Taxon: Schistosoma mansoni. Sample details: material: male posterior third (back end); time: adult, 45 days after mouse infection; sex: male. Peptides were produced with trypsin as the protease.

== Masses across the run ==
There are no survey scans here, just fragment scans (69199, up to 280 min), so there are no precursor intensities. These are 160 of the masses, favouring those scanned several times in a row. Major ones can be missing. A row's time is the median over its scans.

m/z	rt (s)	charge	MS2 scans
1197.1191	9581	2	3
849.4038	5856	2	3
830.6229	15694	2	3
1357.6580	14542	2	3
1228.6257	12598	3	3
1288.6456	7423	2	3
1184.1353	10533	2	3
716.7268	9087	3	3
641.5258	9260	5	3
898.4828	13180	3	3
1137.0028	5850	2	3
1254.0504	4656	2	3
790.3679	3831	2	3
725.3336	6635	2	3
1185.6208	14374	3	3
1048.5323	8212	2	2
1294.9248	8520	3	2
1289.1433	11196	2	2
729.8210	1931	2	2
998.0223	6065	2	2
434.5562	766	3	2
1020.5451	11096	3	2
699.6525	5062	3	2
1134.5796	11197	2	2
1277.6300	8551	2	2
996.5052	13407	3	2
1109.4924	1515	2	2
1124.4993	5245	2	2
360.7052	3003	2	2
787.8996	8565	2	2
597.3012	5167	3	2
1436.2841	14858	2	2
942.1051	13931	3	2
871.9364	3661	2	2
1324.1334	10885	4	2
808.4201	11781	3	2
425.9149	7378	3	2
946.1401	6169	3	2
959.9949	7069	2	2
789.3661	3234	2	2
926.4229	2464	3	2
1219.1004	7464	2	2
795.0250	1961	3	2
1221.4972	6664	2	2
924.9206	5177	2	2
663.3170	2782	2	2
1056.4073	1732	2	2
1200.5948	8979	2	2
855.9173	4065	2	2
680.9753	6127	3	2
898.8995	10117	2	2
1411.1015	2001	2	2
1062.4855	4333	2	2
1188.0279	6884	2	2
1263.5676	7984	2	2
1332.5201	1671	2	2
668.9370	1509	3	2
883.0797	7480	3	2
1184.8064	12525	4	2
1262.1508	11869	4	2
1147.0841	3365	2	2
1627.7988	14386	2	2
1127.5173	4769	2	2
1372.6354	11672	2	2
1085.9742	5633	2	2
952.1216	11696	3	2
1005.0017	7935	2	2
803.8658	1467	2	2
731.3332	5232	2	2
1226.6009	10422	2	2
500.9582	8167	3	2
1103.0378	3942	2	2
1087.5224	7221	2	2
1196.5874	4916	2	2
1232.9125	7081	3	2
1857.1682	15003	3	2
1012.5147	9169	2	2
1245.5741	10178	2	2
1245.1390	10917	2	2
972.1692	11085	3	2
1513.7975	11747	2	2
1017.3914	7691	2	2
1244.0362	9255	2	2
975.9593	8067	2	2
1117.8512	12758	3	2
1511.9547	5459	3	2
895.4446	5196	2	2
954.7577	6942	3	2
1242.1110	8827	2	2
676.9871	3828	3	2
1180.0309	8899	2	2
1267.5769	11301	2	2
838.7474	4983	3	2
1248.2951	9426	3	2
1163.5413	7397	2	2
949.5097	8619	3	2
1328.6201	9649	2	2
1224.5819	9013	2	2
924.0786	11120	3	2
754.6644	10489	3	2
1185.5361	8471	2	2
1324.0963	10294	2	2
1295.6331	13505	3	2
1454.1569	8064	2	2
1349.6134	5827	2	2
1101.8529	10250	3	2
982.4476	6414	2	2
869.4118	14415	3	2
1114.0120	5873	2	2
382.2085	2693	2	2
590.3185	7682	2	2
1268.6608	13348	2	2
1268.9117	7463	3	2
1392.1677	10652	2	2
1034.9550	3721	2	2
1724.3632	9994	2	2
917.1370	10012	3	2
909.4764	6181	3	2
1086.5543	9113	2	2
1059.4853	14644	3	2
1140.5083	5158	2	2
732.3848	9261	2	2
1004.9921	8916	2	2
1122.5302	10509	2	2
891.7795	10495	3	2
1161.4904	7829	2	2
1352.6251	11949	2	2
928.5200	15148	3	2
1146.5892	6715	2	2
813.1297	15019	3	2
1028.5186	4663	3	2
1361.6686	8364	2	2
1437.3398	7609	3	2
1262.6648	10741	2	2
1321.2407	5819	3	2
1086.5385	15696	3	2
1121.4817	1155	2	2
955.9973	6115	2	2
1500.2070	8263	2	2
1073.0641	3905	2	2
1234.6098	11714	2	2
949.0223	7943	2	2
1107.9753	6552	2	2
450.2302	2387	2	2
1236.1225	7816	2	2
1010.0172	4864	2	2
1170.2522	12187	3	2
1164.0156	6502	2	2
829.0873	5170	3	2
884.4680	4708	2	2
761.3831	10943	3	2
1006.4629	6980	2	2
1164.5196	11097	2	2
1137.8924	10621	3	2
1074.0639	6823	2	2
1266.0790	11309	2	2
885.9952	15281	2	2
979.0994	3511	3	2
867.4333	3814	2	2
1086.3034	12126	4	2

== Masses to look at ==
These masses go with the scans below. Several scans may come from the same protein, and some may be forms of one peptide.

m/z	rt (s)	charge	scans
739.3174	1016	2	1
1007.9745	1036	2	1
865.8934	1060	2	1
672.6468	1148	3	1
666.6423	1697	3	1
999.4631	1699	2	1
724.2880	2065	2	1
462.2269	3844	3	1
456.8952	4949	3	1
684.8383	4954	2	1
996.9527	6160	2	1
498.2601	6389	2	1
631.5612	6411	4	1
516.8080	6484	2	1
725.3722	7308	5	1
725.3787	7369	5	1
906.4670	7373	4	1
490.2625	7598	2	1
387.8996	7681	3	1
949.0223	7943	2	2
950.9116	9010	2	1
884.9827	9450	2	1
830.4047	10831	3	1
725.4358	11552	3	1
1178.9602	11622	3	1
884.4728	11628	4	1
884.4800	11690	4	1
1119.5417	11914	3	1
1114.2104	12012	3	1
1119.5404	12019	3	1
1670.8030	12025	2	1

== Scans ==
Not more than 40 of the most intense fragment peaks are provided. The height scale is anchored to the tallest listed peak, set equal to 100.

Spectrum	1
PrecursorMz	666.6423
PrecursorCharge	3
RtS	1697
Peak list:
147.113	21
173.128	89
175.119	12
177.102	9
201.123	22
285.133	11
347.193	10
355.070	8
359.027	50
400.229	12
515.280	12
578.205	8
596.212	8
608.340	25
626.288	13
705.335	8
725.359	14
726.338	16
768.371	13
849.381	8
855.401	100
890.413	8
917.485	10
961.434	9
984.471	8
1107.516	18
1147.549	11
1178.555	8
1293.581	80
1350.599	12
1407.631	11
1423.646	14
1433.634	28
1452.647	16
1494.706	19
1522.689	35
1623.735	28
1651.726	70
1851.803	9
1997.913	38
Hits:
1. [-17.0265]-QRPREEQAEADGTAEAEK [fairly high, 90%]
Source protein: Paramyosin (A0A3Q0KIP4)
Assigned peaks:
mz,ion
147.113,y1 +K
347.193,y3 +AE
705.335,y7
1107.516,b9
1178.555,b10 +A
1293.581,b11 +D
1350.599,b12 +G
1522.689,b14 +TA
1651.726,b15 +E
1851.803,b17 +AE
890.413,b7-17
1433.634,b13-18
1623.735,a15
1997.913,p

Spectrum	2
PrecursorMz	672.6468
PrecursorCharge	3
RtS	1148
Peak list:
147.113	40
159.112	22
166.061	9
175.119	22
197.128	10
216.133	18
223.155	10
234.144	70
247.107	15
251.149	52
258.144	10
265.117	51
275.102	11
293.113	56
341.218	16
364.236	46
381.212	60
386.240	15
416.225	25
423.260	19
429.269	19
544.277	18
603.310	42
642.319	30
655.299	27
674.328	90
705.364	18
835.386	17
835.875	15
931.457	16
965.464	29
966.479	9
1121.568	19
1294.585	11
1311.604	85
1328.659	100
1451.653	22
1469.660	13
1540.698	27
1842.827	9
Hits:
1. QRPREEQ[+0.9840]AEADGTAEAEK [low, 45%]
2. Q[+0.9840]RPREEQAEADGTAEAEK [very low, 15%]
These differ only in where the modification sits.
Source protein: Paramyosin (A0A3Q0KIP4), if the peptide is right
Assigned peaks for the leading candidate:
mz,ion
147.113,y1 +K
1469.660,b13
1540.698,b14 +A
258.144,y2-18
1451.653,b13-18

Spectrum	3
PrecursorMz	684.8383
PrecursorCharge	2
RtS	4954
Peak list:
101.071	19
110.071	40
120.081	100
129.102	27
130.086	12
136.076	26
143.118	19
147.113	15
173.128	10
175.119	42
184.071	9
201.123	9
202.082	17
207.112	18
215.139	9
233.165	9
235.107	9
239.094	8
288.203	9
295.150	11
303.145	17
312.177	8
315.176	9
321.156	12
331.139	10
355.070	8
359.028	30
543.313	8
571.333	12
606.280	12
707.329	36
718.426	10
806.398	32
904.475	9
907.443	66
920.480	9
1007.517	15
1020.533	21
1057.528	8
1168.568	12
Hits:
1. GGSFLTVTYMHR [high, 99%]
Source protein: Paramyosin (A0A3Q0KIP4)
Assigned peaks:
mz,ion
175.119,y1 +R
312.177,y2 +H
606.280,y4 +YM
707.329,y5 +T
806.398,y6 +V
907.443,y7 +T
1020.533,y8 +L
202.082,b3 +GGS
295.150,y2-17
184.071,b3-18
331.139,b4-18
173.128,internal TV-28
201.123,internal TV
207.112,internal SF-28
215.139,internal LT
235.107,internal SF
110.071,imm(H)
120.081,imm(F)
136.076,imm(Y)

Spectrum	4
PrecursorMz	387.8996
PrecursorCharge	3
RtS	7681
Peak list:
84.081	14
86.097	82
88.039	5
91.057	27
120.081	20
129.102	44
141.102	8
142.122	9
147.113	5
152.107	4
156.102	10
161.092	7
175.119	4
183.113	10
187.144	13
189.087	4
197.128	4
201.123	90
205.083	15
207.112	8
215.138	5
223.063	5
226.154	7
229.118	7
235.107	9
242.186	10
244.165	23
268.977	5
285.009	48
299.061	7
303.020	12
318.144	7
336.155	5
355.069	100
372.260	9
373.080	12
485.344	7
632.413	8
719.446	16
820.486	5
Hits:
1. DLLTSFLKPK [high, 99%]
Source protein: Paramyosin (A0A3Q0KIP4)
Assigned peaks:
mz,ion
147.113,y1 +K
244.165,y2 +P
372.260,y3 +K
485.344,y4 +L
632.413,y5 +F
719.446,y6 +S
820.486,y7 +T
229.118,b2 +DL
129.102,y1-18
226.154,y2-18
88.039,a1
201.123,a2
161.092,internal TS-28
187.144,internal LT-28
189.087,internal TS
197.128,internal LT-18
207.112,internal SF-28
215.138,internal LT
235.107,internal SF
242.186,internal LK
318.144,internal TSF-18
336.155,internal TSF
84.081,imm(K-17)
86.097,imm(L/I)
120.081,imm(F)

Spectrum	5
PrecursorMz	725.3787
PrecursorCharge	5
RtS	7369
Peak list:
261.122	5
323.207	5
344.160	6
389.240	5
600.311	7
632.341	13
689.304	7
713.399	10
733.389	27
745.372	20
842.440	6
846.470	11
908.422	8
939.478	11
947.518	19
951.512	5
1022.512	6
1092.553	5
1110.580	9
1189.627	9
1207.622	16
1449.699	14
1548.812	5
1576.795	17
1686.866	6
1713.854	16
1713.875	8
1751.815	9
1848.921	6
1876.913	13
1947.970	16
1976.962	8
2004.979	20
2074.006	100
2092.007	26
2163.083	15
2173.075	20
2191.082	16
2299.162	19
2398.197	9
Hits:
1. PKPPKPGHVEAHFELHHYAGSVPYTITGWLEK [fairly high, 90%]
Source protein: Paramyosin (A0A3Q0KIP4)
Assigned peaks:
mz,ion
389.240,y3 +LEK
632.341,y5 +GW
733.389,y6 +T
846.470,y7 +I
947.518,y8 +T
1110.580,y9 +Y
1207.622,y10 +P
323.207,b3 +PKP
2173.075,b19
1092.553,y9-18
1189.627,y10-18
2299.162,b21-18
2398.197,b22-18

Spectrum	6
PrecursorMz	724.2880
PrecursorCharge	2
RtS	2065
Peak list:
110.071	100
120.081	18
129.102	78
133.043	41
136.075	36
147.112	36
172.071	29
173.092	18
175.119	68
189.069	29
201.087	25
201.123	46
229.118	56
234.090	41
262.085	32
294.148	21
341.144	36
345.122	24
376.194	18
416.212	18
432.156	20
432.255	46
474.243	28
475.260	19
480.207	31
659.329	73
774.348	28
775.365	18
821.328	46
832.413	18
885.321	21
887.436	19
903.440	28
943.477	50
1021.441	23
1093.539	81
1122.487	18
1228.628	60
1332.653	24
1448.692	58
Hits:
1. C[+57.0215]TTSIC[+57.0215]NMGEM[+15.9949]K [fairly high, 90%]
Source protein: Paramyosin (A0A3Q0KIP4)
Assigned peaks:
mz,ion
147.112,y1 +K
294.148,y2 +M[+15.9949]
480.207,y4 +GE
885.321,y7 +C[+57.0215]NM
262.085,b2 +C[+57.0215]T
129.102,y1-18
416.212,y4-64
821.328,y7-64
1021.441,y9-64
1122.487,y10-64
345.122,b3-18
432.156,b4-18
133.043,a1
234.090,a2

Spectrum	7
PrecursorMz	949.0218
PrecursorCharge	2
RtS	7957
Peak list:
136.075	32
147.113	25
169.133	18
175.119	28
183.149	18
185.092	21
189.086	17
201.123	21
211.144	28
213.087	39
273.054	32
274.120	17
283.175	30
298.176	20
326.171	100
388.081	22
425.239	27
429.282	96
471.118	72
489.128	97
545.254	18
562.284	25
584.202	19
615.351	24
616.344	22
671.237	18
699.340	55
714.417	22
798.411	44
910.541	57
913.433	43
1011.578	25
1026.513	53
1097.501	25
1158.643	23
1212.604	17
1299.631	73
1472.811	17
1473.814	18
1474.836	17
Hits:
1. DPLVSNLFTPVVGEPGKK [high, 99%]
Source protein: Paramyosin (A0A3Q0KIP4)
Assigned peaks:
mz,ion
147.113,y1 +K
429.282,y4 +PGK
615.351,y6 +GE
714.417,y7 +V
910.541,y9 +PV
1011.578,y10 +T
1158.643,y11 +F
1472.811,y14 +SNL
213.087,b2 +DP
326.171,b3 +L
425.239,b4 +V
185.092,a2
298.176,a3
283.175,internal PGK
1473.814,y14 M+1

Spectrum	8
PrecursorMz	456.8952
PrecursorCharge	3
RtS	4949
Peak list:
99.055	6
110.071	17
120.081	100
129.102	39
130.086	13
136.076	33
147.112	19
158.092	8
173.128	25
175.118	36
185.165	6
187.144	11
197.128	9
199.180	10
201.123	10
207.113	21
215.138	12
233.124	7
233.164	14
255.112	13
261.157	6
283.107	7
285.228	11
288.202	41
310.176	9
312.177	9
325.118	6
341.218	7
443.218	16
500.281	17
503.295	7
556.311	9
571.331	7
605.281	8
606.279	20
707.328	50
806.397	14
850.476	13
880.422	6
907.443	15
The same neutral mass as scan 3, at another charge and at about the same time. Shared peaks include that scan's y1, y2, y4, y5, y6 and y7.
Hits:
1. GGSFLTVTYMHR [high, 99%]
Source protein: Paramyosin (A0A3Q0KIP4)
Assigned peaks:
mz,ion
175.118,y1 +R
312.177,y2 +H
443.218,y3 +M
606.279,y4 +Y
707.328,y5 +T
806.397,y6 +V
907.443,y7 +T
158.092,y1-17
173.128,internal TV-28
187.144,internal LT-28
197.128,internal LT-18
201.123,internal TV
215.138,internal LT
233.164,internal FL-28
261.157,internal FL
110.071,imm(H)
120.081,imm(F)
136.076,imm(Y)

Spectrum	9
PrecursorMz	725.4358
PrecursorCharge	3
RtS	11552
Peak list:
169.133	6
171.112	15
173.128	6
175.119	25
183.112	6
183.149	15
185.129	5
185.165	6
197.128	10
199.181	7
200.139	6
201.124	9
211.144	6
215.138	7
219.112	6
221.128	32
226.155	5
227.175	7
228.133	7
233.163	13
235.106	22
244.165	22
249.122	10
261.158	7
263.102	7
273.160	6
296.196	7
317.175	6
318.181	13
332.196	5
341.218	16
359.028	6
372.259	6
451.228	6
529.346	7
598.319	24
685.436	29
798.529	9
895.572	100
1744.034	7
Hits:
1. VAFLLGVNAKDLLTSFLKPK [fairly high, 90%]
Source protein: Paramyosin (A0A3Q0KIP4)
Assigned peaks:
mz,ion
244.165,y2 +PK
372.259,y3 +K
1744.034,y16
171.112,b2 +VA
318.181,b3 +F
226.155,y2-18

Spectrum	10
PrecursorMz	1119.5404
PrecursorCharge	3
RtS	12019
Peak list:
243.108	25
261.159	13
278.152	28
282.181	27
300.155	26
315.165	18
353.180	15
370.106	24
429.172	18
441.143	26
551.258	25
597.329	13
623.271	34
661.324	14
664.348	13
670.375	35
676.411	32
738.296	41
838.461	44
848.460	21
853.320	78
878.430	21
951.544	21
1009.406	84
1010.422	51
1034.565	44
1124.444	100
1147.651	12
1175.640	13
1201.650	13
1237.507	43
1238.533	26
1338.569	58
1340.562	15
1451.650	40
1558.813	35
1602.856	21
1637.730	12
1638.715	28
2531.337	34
Hits:
1. LLVQTDP[+15.9949]ALYSFINQGELTIDGVDDSEEMK [fairly high, 90%]
Source protein: Paramyosin (A0A3Q0KIP4)
Assigned peaks:
mz,ion
278.152,y2 +MK
623.271,y5 +SEE
738.296,y6 +D
853.320,y7 +D
1009.406,y9 +GV
1124.444,y10 +D
1237.507,y11 +I
1338.569,y12 +T
1451.650,y13 +L
1637.730,y15 +GE
670.375,b6
243.108,internal NQ
261.159,internal FI
300.155,internal GEL
429.172,internal NQGE

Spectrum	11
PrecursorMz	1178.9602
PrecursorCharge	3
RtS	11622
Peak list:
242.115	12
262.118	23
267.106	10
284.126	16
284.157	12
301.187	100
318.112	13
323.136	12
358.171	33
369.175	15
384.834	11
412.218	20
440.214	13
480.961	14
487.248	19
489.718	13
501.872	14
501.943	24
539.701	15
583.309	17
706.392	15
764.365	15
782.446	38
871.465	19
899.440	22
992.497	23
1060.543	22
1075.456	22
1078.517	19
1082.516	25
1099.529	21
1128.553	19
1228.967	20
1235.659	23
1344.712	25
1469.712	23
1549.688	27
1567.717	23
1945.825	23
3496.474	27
Hits:
1. NKDPLNDSVVALLGDSKDPLVSNLFTPVVGEPGK [low, 60%]
Source protein: Paramyosin (A0A3Q0KIP4), if the peptide is right
Assigned peaks:
mz,ion
301.187,y3 +PGK
487.248,y5 +GE
782.446,y8 +PVV
1344.712,y13
358.171,b3 +NKD
284.157,y3-17
412.218,y4-18
284.126,internal GEP
440.214,internal DPLN

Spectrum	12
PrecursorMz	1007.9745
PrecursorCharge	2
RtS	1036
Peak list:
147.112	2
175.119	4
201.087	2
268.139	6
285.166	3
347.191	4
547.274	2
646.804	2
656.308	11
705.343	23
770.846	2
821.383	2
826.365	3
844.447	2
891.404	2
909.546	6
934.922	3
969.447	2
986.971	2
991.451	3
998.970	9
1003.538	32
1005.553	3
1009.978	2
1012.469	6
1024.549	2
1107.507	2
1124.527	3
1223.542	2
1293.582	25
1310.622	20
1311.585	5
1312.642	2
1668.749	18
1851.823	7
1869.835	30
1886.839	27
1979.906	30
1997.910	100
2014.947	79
Against scan 1, this peptide measures about 17.03 Da heavier. The peaks in common include scan 1's y1, y3 and y7. Moved by the same mass: that scan's b9 to 1124.527, b11 to 1310.622, b15 to 1668.749.
Hits:
1. QRPREEQAEADGTAEAEK [fairly high, 90%]
Source protein: Paramyosin (A0A3Q0KIP4)
Assigned peaks:
mz,ion
147.112,y1 +K
347.191,y3 +AE
547.274,y5 +AE
705.343,y7 +GT
891.404,y9 +AD
285.166,b2 +QR
1124.527,b9
1310.622,b11 +AD
1668.749,b15
934.922,b17^2 +AE
1869.835,y17-17
268.139,b2-17
1107.507,b9-17
1293.582,b11-17
646.804,b11-18^2
826.365,b15-17^2
1851.823,b17-17
998.970,p-18^2
2014.947,p

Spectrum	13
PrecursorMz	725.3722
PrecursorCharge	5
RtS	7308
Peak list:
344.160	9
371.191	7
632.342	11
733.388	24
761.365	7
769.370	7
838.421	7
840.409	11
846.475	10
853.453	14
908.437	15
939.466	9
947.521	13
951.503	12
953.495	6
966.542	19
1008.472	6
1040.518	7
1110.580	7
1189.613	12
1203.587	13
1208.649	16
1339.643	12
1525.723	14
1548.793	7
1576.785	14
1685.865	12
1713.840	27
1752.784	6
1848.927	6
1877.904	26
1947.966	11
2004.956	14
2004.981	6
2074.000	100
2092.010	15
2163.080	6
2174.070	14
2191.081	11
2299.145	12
The same precursor as scan 5. The peaks in common include that scan's y5, y6, y7, y8 and y9.
Hits:
1. PKPPKPGHVEAHFELHHYAGSVPYTITGWLEK [low, 60%]
Source protein: Paramyosin (A0A3Q0KIP4), if the peptide is right
Assigned peaks:
mz,ion
632.342,y5
733.388,y6 +T
846.475,y7 +I
947.521,y8 +T
1110.580,y9 +Y
838.421,b23^3
1189.613,y10-18
2299.145,b21-18

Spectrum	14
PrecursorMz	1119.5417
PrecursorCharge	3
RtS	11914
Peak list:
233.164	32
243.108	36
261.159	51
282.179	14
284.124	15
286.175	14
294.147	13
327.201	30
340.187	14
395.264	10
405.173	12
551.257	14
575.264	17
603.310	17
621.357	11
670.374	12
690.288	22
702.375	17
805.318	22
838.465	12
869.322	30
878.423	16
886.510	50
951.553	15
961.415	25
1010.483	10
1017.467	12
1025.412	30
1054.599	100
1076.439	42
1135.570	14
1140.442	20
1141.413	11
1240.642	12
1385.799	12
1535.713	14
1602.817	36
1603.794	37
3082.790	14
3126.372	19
Hits:
1. LLVQTDPALYSFINQGELTIDGVDDSEEM[+15.9949]K [low, 60%]
Source protein: Paramyosin (A0A3Q0KIP4), if the peptide is right
Assigned peaks:
mz,ion
294.147,y2 +M[+15.9949]K
869.322,y7
1025.412,y9 +GV
1140.442,y10 +D
670.374,b6
838.465,b8 +PA
951.553,b9 +L
575.264,y5-64
805.318,y7-64
961.415,y9-64
1076.439,y10-64

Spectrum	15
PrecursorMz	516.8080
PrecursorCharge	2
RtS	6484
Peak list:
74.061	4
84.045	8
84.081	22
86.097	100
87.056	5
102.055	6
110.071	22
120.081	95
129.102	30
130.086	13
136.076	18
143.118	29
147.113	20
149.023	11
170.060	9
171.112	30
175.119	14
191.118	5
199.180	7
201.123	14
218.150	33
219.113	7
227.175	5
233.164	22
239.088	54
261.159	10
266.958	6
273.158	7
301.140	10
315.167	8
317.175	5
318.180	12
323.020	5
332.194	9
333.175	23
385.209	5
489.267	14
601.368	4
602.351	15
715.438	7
Compared with scan 9, this peptide measures about 1141.68 Da lighter. Shared peaks include scan 9's b2 and b3. Moved by the same mass: that scan's y16 to 602.351 (y6 here).
Hits:
1. VAFLLGVN[+0.9840]AK [fairly high, 95%]
Source protein: Paramyosin (A0A3Q0KIP4)
Assigned peaks:
mz,ion
147.113,y1 +K
218.150,y2 +A
333.175,y3 +N[+0.9840]
489.267,y5 +GV
602.351,y6 +L
715.438,y7 +L
171.112,b2 +VA
318.180,b3 +F
601.368,b6 +LLG
129.102,y1-18
130.086,y1-17
201.123,y2-17
315.167,y3-18
143.118,a2
191.118,internal AF-28
199.180,internal LL-28
219.113,internal AF
227.175,internal LL
233.164,internal FL-28
261.159,internal FL
332.194,internal AFL
385.209,internal LGVN[+0.9840]
84.081,imm(K-17)
86.097,imm(L/I)
120.081,imm(F)

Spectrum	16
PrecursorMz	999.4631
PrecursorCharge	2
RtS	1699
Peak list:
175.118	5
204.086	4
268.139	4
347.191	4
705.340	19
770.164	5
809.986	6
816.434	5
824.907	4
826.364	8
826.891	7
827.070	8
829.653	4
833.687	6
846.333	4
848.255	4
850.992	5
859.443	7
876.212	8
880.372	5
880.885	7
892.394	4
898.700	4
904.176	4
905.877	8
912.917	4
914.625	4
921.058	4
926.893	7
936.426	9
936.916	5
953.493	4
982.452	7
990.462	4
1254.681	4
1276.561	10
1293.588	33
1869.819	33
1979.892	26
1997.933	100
Same neutral mass as scan 1, at another charge and at about the same time. The peaks in common include that scan's b11, y3 and y7.
Hits:
1. [-17.0265]-QRPREEQAEADGTAEAEK [low, 60%]
Source protein: Paramyosin (A0A3Q0KIP4), if the peptide is right
Assigned peaks:
mz,ion
347.191,y3 +AEK
705.340,y7
268.139,b2 +[-17.0265]-QR
1293.588,b11
826.364,b15^2
1276.561,b11-17
990.462,p-18^2

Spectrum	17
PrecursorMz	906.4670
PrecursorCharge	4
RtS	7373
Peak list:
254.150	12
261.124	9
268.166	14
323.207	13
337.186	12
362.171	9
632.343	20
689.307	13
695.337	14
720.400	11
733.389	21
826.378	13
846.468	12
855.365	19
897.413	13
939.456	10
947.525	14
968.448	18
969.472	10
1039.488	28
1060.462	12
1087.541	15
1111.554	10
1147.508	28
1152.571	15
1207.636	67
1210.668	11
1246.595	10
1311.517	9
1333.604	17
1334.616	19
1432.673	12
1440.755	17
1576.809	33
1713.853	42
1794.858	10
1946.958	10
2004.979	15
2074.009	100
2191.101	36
Same neutral mass as scan 5, at another charge and at about the same time. The peaks in common include scan 5's b3, y5, y6, y7, y8 and y10.
Hits:
1. PKPPKPGHVEAHFELHHYAGSVPYTITGWLEK [low, 60%]
Source protein: Paramyosin (A0A3Q0KIP4), if the peptide is right
Assigned peaks:
mz,ion
632.343,y5
733.389,y6 +T
846.468,y7 +I
947.525,y8 +T
1207.636,y10 +PY
323.207,b3 +PKP

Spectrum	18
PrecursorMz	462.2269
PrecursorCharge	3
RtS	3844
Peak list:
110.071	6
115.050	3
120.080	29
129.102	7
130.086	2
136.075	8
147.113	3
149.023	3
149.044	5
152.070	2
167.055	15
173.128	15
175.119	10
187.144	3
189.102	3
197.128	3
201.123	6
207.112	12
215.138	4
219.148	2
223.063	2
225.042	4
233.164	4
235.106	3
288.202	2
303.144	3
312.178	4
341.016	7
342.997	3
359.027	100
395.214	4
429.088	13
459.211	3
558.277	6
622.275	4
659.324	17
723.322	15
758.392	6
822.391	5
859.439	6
Relative to scan 8, the neutral mass is about 16.00 Da heavier. Recurring here: that scan's y1 and y2. Moved by the same mass: scan 8's y3 to 459.211, y4 to 622.275, y5 to 723.322, y6 to 822.391.
Hits:
1. GGSFLTVTYM[+15.9949]HR [high, 99%]
Source protein: Paramyosin (A0A3Q0KIP4)
Assigned peaks:
mz,ion
175.119,y1 +R
312.178,y2 +H
459.211,y3 +M[+15.9949]
622.275,y4 +Y
723.322,y5 +T
822.391,y6 +V
115.050,b2 +GG
395.214,y3-64
558.277,y4-64
659.324,y5-64
758.392,y6-64
859.439,y7-64
110.071,imm(H)
120.080,imm(F)
136.075,imm(Y)

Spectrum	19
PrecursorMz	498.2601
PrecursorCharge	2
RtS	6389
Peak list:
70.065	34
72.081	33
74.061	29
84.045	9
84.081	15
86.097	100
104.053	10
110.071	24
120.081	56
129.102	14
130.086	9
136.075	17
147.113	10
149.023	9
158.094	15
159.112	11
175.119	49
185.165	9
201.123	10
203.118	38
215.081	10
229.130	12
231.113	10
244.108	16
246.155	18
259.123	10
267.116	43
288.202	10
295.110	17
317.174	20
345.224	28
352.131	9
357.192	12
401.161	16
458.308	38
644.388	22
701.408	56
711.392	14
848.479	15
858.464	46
Hits:
1. M[+15.9949]FGWLVAR [high, 99%]
Source protein: Paramyosin (A0A3Q0KIP4)
Assigned peaks:
mz,ion
175.119,y1 +R
246.155,y2 +A
345.224,y3 +V
458.308,y4 +L
644.388,y5 +W
701.408,y6 +G
848.479,y7 +F
295.110,b2 +M[+15.9949]F
352.131,b3 +G
158.094,y1-17
229.130,y2-17
231.113,b2-64
267.116,a2
244.108,internal GW
357.192,internal GWL
72.081,imm(V)
86.097,imm(L/I)
104.053,imm(M)
120.081,imm(F)

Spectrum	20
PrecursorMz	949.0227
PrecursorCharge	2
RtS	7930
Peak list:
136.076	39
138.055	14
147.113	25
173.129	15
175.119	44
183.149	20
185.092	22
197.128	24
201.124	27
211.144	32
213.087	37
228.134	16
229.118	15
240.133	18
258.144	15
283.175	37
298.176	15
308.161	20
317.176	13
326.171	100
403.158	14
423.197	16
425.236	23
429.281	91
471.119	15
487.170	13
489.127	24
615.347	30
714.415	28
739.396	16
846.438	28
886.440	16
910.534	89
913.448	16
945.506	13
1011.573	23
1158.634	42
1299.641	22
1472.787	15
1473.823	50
Same precursor as scan 7 and at about the same time. Shared peaks include that scan's y1, y4, y6, y7, y9, y10, y11 and y14.
Hits:
1. DPLVSNLFTPVVGEPGKK [high, 99%]
Source protein: Paramyosin (A0A3Q0KIP4)
Assigned peaks:
mz,ion
147.113,y1 +K
429.281,y4 +PGK
615.347,y6 +GE
714.415,y7 +V
910.534,y9 +PV
1011.573,y10 +T
1158.634,y11 +F
1472.787,y14 +SNL
213.087,b2 +DP
326.171,b3 +L
425.236,b4 +V
739.396,b7 +SNL
308.161,b3-18
185.092,a2
298.176,a3
183.149,internal PL-28
197.128,internal PV
211.144,internal PL
228.134,internal NL
283.175,internal PGK

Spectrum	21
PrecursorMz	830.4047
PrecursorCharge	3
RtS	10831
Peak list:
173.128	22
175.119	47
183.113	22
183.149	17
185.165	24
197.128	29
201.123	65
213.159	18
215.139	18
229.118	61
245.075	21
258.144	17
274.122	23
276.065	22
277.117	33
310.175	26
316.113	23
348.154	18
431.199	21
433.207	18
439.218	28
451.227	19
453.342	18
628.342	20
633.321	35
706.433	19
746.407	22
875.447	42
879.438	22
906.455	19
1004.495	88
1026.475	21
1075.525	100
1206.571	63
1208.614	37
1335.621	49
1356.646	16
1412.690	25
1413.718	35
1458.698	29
Hits:
1. LC[+57.0215]DEAFEVLGFNDDEKLSLFK [low, 60%]
Source protein: Paramyosin (A0A3Q0KIP4), if the peptide is right
Assigned peaks:
mz,ion
1208.614,y10
1412.690,y12 +GF
274.122,b2 +LC[+57.0215]

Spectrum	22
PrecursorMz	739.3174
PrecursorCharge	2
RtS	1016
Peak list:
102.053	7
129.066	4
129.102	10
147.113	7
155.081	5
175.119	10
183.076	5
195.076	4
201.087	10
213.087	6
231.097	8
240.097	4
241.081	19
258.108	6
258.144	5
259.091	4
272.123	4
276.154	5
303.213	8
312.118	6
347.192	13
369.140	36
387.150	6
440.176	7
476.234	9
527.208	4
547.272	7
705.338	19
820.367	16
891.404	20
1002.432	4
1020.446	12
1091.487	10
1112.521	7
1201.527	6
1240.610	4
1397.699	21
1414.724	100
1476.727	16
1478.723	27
Compared with scan 12, the neutral mass is about 537.31 Da lighter. The peaks in common include that scan's y1, y3, y5, y7 and y9.
Hits:
1. EEQAEADGTAEAEK [high, 99%]
Source protein: Paramyosin (A0A3Q0KIP4)
Assigned peaks:
mz,ion
147.113,y1 +K
276.154,y2 +E
347.192,y3 +A
476.234,y4 +E
547.272,y5 +A
705.338,y7 +GT
820.367,y8 +D
891.404,y9 +A
1020.446,y10 +E
1091.487,y11 +A
259.091,b2 +EE
387.150,b3 +Q
129.102,y1-18
258.144,y2-18
1002.432,y10-18
1201.527,y12-18
241.081,b2-18
369.140,b3-18
440.176,b4-18
231.097,a2
183.076,internal AE-18
201.087,internal AE
240.097,internal EQ-18
258.108,internal EQ
272.123,internal AEA

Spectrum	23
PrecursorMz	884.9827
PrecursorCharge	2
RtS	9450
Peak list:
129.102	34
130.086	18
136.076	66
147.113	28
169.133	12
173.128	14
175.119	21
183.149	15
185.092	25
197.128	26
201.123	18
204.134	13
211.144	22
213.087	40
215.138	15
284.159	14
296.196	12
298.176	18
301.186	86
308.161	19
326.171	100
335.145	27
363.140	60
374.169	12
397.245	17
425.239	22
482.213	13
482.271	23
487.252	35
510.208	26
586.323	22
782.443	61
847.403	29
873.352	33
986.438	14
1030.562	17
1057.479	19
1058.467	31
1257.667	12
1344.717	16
Compared with scan 7, the neutral mass is about 128.08 Da lighter. The peaks in common include that scan's b2, b3, b4 and y1. Moved by the same mass: scan 7's y11 to 1030.562 (y10 here), y14 to 1344.717 (y13 here).
Hits:
1. DPLVSNLFTPVVGEPGK [fairly high, 90%]
Source protein: Paramyosin (A0A3Q0KIP4)
Assigned peaks:
mz,ion
147.113,y1 +K
204.134,y2 +G
301.186,y3 +P
487.252,y5 +GE
586.323,y6 +V
782.443,y8 +PV
1030.562,y10 +FT
1344.717,y13 +SNL
213.087,b2 +DP
326.171,b3 +L
425.239,b4 +V
129.102,y1-18
130.086,y1-17
284.159,y3-17
308.161,b3-18
185.092,a2
298.176,a3
397.245,a4
169.133,internal PV-28
183.149,internal PL-28
197.128,internal PV
211.144,internal PL
296.196,internal PVV

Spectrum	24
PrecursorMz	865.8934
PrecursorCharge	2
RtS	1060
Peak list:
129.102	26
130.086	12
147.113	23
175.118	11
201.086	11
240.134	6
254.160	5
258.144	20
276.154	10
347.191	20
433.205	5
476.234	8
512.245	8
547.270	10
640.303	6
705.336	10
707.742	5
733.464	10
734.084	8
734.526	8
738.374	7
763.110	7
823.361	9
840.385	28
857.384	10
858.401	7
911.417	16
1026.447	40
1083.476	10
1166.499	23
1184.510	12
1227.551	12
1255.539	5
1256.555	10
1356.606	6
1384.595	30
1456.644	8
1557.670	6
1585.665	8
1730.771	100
Relative to scan 22, the neutral mass is about 253.15 Da heavier. The peaks in common include that scan's y1, y2, y3, y4, y5 and y7. Moved by the same mass: scan 22's b2 to 512.245 (b4 here), b3 to 640.303 (b5 here).
Hits:
1. PREEQAEADGTAEAEK [high, 99%]
Source protein: Paramyosin (A0A3Q0KIP4)
Assigned peaks:
mz,ion
147.113,y1 +K
276.154,y2 +E
347.191,y3 +A
476.234,y4 +E
547.270,y5 +A
705.336,y7 +GT
254.160,b2 +PR
512.245,b4 +EE
640.303,b5 +Q
840.385,b7 +AE
911.417,b8 +A
1026.447,b9 +D
1083.476,b10 +G
1184.510,b11 +T
1255.539,b12 +A
1384.595,b13 +E
129.102,y1-18
130.086,y1-17
258.144,y2-18
823.361,b7-17
1166.499,b11-18
1227.551,a12
1356.606,a13
857.384,p-17^2
1730.771,p
201.086,internal AE

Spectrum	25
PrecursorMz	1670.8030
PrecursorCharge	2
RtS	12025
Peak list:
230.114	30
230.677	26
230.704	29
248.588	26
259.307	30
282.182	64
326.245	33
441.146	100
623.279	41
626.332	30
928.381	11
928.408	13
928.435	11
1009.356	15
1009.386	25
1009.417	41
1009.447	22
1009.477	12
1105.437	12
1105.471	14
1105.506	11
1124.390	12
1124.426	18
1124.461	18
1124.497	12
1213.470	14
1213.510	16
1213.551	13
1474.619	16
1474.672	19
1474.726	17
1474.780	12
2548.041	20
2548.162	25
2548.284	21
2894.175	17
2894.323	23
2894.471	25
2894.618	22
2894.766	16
Relative to scan 10, the neutral mass is about 16.01 Da lighter. The peaks in common include that scan's y5, y9 and y10.
Hits:
1. LLVQTDPALYSFINQGELTIDGVDDSEEMK [low, 60%]
Source protein: Paramyosin (A0A3Q0KIP4), if the peptide is right
Assigned peaks:
mz,ion
623.279,y5
1009.417,y9
1124.426,y10 +D
326.245,b3 +LLV
1105.506,y20-17^2

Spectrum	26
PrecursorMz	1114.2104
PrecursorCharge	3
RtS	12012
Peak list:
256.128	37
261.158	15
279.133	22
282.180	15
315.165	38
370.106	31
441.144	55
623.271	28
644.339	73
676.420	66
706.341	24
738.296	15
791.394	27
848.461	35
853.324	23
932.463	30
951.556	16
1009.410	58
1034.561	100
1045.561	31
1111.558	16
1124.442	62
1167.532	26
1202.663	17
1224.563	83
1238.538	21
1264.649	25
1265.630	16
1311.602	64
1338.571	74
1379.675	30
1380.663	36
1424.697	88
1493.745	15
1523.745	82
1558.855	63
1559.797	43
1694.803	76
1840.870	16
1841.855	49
Against scan 10, the neutral mass is about 15.99 Da lighter. Recurring here: scan 10's y5, y6, y7, y9, y10 and y12.
Hits:
1. LLVQTDPALYSFINQGELTIDGVDDSEEMK [low, 60%]
Source protein: Paramyosin (A0A3Q0KIP4), if the peptide is right
Assigned peaks:
mz,ion
623.271,y5
738.296,y6 +D
853.324,y7 +D
1009.410,y9 +GV
1124.442,y10 +D
1338.571,y12 +TI
951.556,b9

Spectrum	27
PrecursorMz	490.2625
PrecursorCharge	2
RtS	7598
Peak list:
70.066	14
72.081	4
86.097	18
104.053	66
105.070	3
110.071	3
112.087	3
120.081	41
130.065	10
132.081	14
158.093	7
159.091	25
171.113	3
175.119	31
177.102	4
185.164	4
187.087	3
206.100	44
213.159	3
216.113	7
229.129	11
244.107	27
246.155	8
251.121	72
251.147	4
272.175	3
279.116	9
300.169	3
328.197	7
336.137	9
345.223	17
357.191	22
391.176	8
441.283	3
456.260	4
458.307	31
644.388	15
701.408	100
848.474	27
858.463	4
Against scan 19, the neutral mass is about 16.00 Da lighter. Shared peaks include scan 19's y1, y2, y3, y4, y5, y6 and y7. Moved by the same mass: that scan's b2 to 279.116, b3 to 336.137.
Hits:
1. MFGWLVAR [high, 99%]
Source protein: Paramyosin (A0A3Q0KIP4)
Assigned peaks:
mz,ion
175.119,y1 +R
246.155,y2 +A
345.223,y3 +V
458.307,y4 +L
644.388,y5 +W
701.408,y6 +G
848.474,y7 +F
279.116,b2 +MF
336.137,b3 +G
158.093,y1-17
229.129,y2-17
328.197,y3-17
441.283,y4-17
251.121,a2
171.113,internal VA
185.164,internal LV-28
213.159,internal LV
216.113,internal GW-28
244.107,internal GW
272.175,internal WL-28
300.169,internal WL
357.191,internal GWL
391.176,internal FGW
456.260,internal GWLV
72.081,imm(V)
86.097,imm(L/I)
104.053,imm(M)
112.087,imm(R-17)
120.081,imm(F)
159.091,imm(W)

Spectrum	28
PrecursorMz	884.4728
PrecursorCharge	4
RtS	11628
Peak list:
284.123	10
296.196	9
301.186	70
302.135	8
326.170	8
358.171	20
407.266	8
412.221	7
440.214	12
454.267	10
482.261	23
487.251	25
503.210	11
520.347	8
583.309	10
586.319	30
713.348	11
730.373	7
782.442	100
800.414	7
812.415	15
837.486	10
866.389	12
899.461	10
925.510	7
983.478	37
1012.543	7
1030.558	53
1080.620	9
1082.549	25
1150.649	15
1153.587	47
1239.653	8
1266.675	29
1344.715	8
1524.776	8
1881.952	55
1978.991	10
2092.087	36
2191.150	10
Compared with scan 23, this peptide measures about 1765.91 Da heavier. The peaks in common include scan 23's y3, y5, y6, y8, y10 and y13. Moved by the same mass: that scan's b2 to 1978.991 (b19 here), b3 to 2092.087 (b20 here), b4 to 2191.150 (b21 here).
Hits:
1. NKDPLNDSVVALLGDSKDPLVSNLFTPVVGEPGK [fairly high, 90%]
Source protein: Paramyosin (A0A3Q0KIP4)
Assigned peaks:
mz,ion
301.186,y3 +PGK
487.251,y5 +GE
586.319,y6 +V
782.442,y8 +PV
1030.558,y10 +FT
1344.715,y13 +SNL
358.171,b3 +NKD
983.478,b9
1082.549,b10 +V
1153.587,b11 +A
1266.675,b12 +L
1881.952,b18
1978.991,b19 +P
2092.087,b20 +L
2191.150,b21 +V
412.221,y4-18
1012.543,y10-18
866.389,b8-18
284.123,internal GEP
296.196,internal PVV
326.170,internal DPL
440.214,internal DPLN
454.267,internal KDPL
482.261,internal PVVGE
Likely also present: ATEAAGSGHPTSC[+57.0215]ASLAEIMSVLFLK, 3+, precursor 883.44. Ions: b3 302.135, y3 407.266, y4 520.347, y7 837.486, y10 1150.649

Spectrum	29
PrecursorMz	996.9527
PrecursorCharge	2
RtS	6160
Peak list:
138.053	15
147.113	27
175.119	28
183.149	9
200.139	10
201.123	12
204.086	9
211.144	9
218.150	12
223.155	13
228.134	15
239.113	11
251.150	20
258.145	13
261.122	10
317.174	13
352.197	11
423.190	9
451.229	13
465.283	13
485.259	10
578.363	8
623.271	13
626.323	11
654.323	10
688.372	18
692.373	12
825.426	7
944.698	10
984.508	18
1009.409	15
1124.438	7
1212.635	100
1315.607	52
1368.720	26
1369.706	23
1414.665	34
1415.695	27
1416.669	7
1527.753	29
Compared with scan 10, this peptide measures about 1363.71 Da lighter. Recurring here: that scan's y5, y9 and y10.
Hits:
1. INQGELTIDGVDDSEEMK [medium, 80%]
Source protein: Paramyosin (A0A3Q0KIP4), if the peptide is right
Assigned peaks:
mz,ion
147.113,y1 +K
623.271,y5
1009.409,y9
1124.438,y10 +D
228.134,b2 +IN
984.508,b9
200.139,a2

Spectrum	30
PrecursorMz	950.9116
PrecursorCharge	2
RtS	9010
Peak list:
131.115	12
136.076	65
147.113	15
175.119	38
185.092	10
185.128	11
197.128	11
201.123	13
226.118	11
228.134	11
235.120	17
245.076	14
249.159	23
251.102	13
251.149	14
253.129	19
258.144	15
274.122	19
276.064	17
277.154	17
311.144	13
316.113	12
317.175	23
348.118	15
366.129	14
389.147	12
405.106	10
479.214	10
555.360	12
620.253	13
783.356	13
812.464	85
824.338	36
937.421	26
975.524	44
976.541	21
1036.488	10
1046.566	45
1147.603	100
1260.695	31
Hits:
1. LC[+57.0215]DEAFEVLGFNDDEK [fairly high, 90%]
Source protein: Paramyosin (A0A3Q0KIP4)
Assigned peaks:
mz,ion
147.113,y1 +K
620.253,y5
824.338,y7 +GF
937.421,y8 +L
1036.488,y9 +V
274.122,b2 +LC[+57.0215]
389.147,b3 +D
258.144,y2-18

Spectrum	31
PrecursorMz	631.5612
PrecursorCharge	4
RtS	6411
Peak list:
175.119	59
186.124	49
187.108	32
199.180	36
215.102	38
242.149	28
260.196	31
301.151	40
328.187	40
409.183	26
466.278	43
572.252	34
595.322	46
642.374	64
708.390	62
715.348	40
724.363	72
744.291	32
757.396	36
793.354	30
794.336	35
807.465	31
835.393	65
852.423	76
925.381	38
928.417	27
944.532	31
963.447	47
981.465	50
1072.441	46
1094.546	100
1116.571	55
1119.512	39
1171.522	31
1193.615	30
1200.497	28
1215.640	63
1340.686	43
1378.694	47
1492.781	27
Hits:
1. LQQFFNHHMFVLEQEEYKR [high, 99%]
Source protein: Paramyosin (A0A3Q0KIP4)
Assigned peaks:
mz,ion
175.119,y1 +R
466.278,y3 +YK
595.322,y4 +E
724.363,y5 +E
852.423,y6 +Q
981.465,y7 +E
1094.546,y8 +L
1193.615,y9 +V
1340.686,y10 +F
242.149,b2 +LQ
715.348,b11^2
835.393,y6-17
963.447,y7-18
Likely also present: GKDVLYVGDHVYGDILK, 3+, precursor 631.00. Ions: b2 186.124, y2 260.196, b3 301.151, y6 708.390, y7 807.465, y10 1116.571, y11 1215.640, y12 1378.694

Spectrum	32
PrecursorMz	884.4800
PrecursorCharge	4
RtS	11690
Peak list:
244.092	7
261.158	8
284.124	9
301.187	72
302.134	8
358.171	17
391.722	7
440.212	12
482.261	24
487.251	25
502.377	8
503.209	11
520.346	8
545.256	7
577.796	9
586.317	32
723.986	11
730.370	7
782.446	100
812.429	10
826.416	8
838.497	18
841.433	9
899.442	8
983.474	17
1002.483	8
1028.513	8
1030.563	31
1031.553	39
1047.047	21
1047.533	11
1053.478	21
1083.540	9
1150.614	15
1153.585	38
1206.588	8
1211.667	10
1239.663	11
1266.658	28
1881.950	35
Same precursor as scan 28. Recurring here: that scan's b11, b12, b18, y3, y5, y6, y8 and y10.
Hits:
1. NKDPLNDSVVALLGDSKDPLVSNLFTPVVGEPGK [fairly high, 90%]
Source protein: Paramyosin (A0A3Q0KIP4)
Assigned peaks:
mz,ion
301.187,y3 +PGK
487.251,y5 +GE
586.317,y6 +V
782.446,y8 +PV
391.722,y8^2
1030.563,y10 +FT
358.171,b3 +NKD
983.474,b9
1153.585,b11 +VA
1266.658,b12 +L
1881.950,b18
1239.663,y12-18
261.158,internal LF
284.124,internal GEP
302.134,internal DSV
440.212,internal DPLN
482.261,internal PVVGE

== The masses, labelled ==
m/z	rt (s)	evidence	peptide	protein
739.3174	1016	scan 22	EEQAEADGTAEAEK	Paramyosin (A0A3Q0KIP4)
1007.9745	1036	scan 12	QRPREEQAEADGTAEAEK	Paramyosin (A0A3Q0KIP4)
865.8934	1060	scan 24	PREEQAEADGTAEAEK	Paramyosin (A0A3Q0KIP4)
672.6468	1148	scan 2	QRPREEQ[+0.9840]AEADGTAEAEK (only a guess)	Paramyosin (A0A3Q0KIP4), if the peptide is right
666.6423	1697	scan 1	[-17.0265]-QRPREEQAEADGTAEAEK	Paramyosin (A0A3Q0KIP4)
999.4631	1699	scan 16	[-17.0265]-QRPREEQAEADGTAEAEK (uncertain)	Paramyosin (A0A3Q0KIP4), if the peptide is right
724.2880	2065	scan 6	C[+57.0215]TTSIC[+57.0215]NMGEM[+15.9949]K	Paramyosin (A0A3Q0KIP4)
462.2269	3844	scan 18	GGSFLTVTYM[+15.9949]HR	Paramyosin (A0A3Q0KIP4)
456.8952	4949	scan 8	GGSFLTVTYMHR	Paramyosin (A0A3Q0KIP4)
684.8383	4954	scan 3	GGSFLTVTYMHR	Paramyosin (A0A3Q0KIP4)
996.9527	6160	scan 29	INQGELTIDGVDDSEEMK (uncertain)	Paramyosin (A0A3Q0KIP4), if the peptide is right
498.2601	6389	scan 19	M[+15.9949]FGWLVAR	Paramyosin (A0A3Q0KIP4)
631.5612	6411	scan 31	LQQFFNHHMFVLEQEEYKR	Paramyosin (A0A3Q0KIP4)
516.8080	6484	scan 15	VAFLLGVN[+0.9840]AK	Paramyosin (A0A3Q0KIP4)
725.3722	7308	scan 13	PKPPKPGHVEAHFELHHYAGSVPYTITGWLEK (uncertain)	Paramyosin (A0A3Q0KIP4), if the peptide is right
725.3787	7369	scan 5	PKPPKPGHVEAHFELHHYAGSVPYTITGWLEK	Paramyosin (A0A3Q0KIP4)
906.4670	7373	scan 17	PKPPKPGHVEAHFELHHYAGSVPYTITGWLEK (uncertain)	Paramyosin (A0A3Q0KIP4), if the peptide is right
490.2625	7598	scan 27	MFGWLVAR	Paramyosin (A0A3Q0KIP4)
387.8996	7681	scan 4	DLLTSFLKPK	Paramyosin (A0A3Q0KIP4)
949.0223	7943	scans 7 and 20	DPLVSNLFTPVVGEPGKK	Paramyosin (A0A3Q0KIP4)
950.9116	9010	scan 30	LC[+57.0215]DEAFEVLGFNDDEK	Paramyosin (A0A3Q0KIP4)
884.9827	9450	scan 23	DPLVSNLFTPVVGEPGK	Paramyosin (A0A3Q0KIP4)
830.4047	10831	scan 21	LC[+57.0215]DEAFEVLGFNDDEKLSLFK (uncertain)	Paramyosin (A0A3Q0KIP4), if the peptide is right
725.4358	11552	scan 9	VAFLLGVNAKDLLTSFLKPK	Paramyosin (A0A3Q0KIP4)
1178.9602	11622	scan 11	NKDPLNDSVVALLGDSKDPLVSNLFTPVVGEPGK (uncertain)	Paramyosin (A0A3Q0KIP4), if the peptide is right
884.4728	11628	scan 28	NKDPLNDSVVALLGDSKDPLVSNLFTPVVGEPGK	Paramyosin (A0A3Q0KIP4)
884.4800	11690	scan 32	NKDPLNDSVVALLGDSKDPLVSNLFTPVVGEPGK	Paramyosin (A0A3Q0KIP4)
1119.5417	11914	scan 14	LLVQTDPALYSFINQGELTIDGVDDSEEM[+15.9949]K (uncertain)	Paramyosin (A0A3Q0KIP4), if the peptide is right
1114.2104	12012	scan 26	LLVQTDPALYSFINQGELTIDGVDDSEEMK (uncertain)	Paramyosin (A0A3Q0KIP4), if the peptide is right
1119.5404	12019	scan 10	LLVQTDP[+15.9949]ALYSFINQGELTIDGVDDSEEMK	Paramyosin (A0A3Q0KIP4)
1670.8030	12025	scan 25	LLVQTDPALYSFINQGELTIDGVDDSEEMK (uncertain)	Paramyosin (A0A3Q0KIP4), if the peptide is right

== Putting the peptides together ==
- Scans 1, 3, 4, 5, 6, 7, 8, 9, 10, 12, 15, 18, 19, 20, 22, 23, 24, 27, 28, 30, 31 and 32: 16 peptides of Paramyosin (A0A3Q0KIP4). These scans cover residues 294-339, 345-356, 359-396, 428-435, 478-496, 559-625 and 628-639 of its 1946 residues. Scans 2, 11, 13, 14, 16, 17, 21, 25, 26 and 29 may belong here too.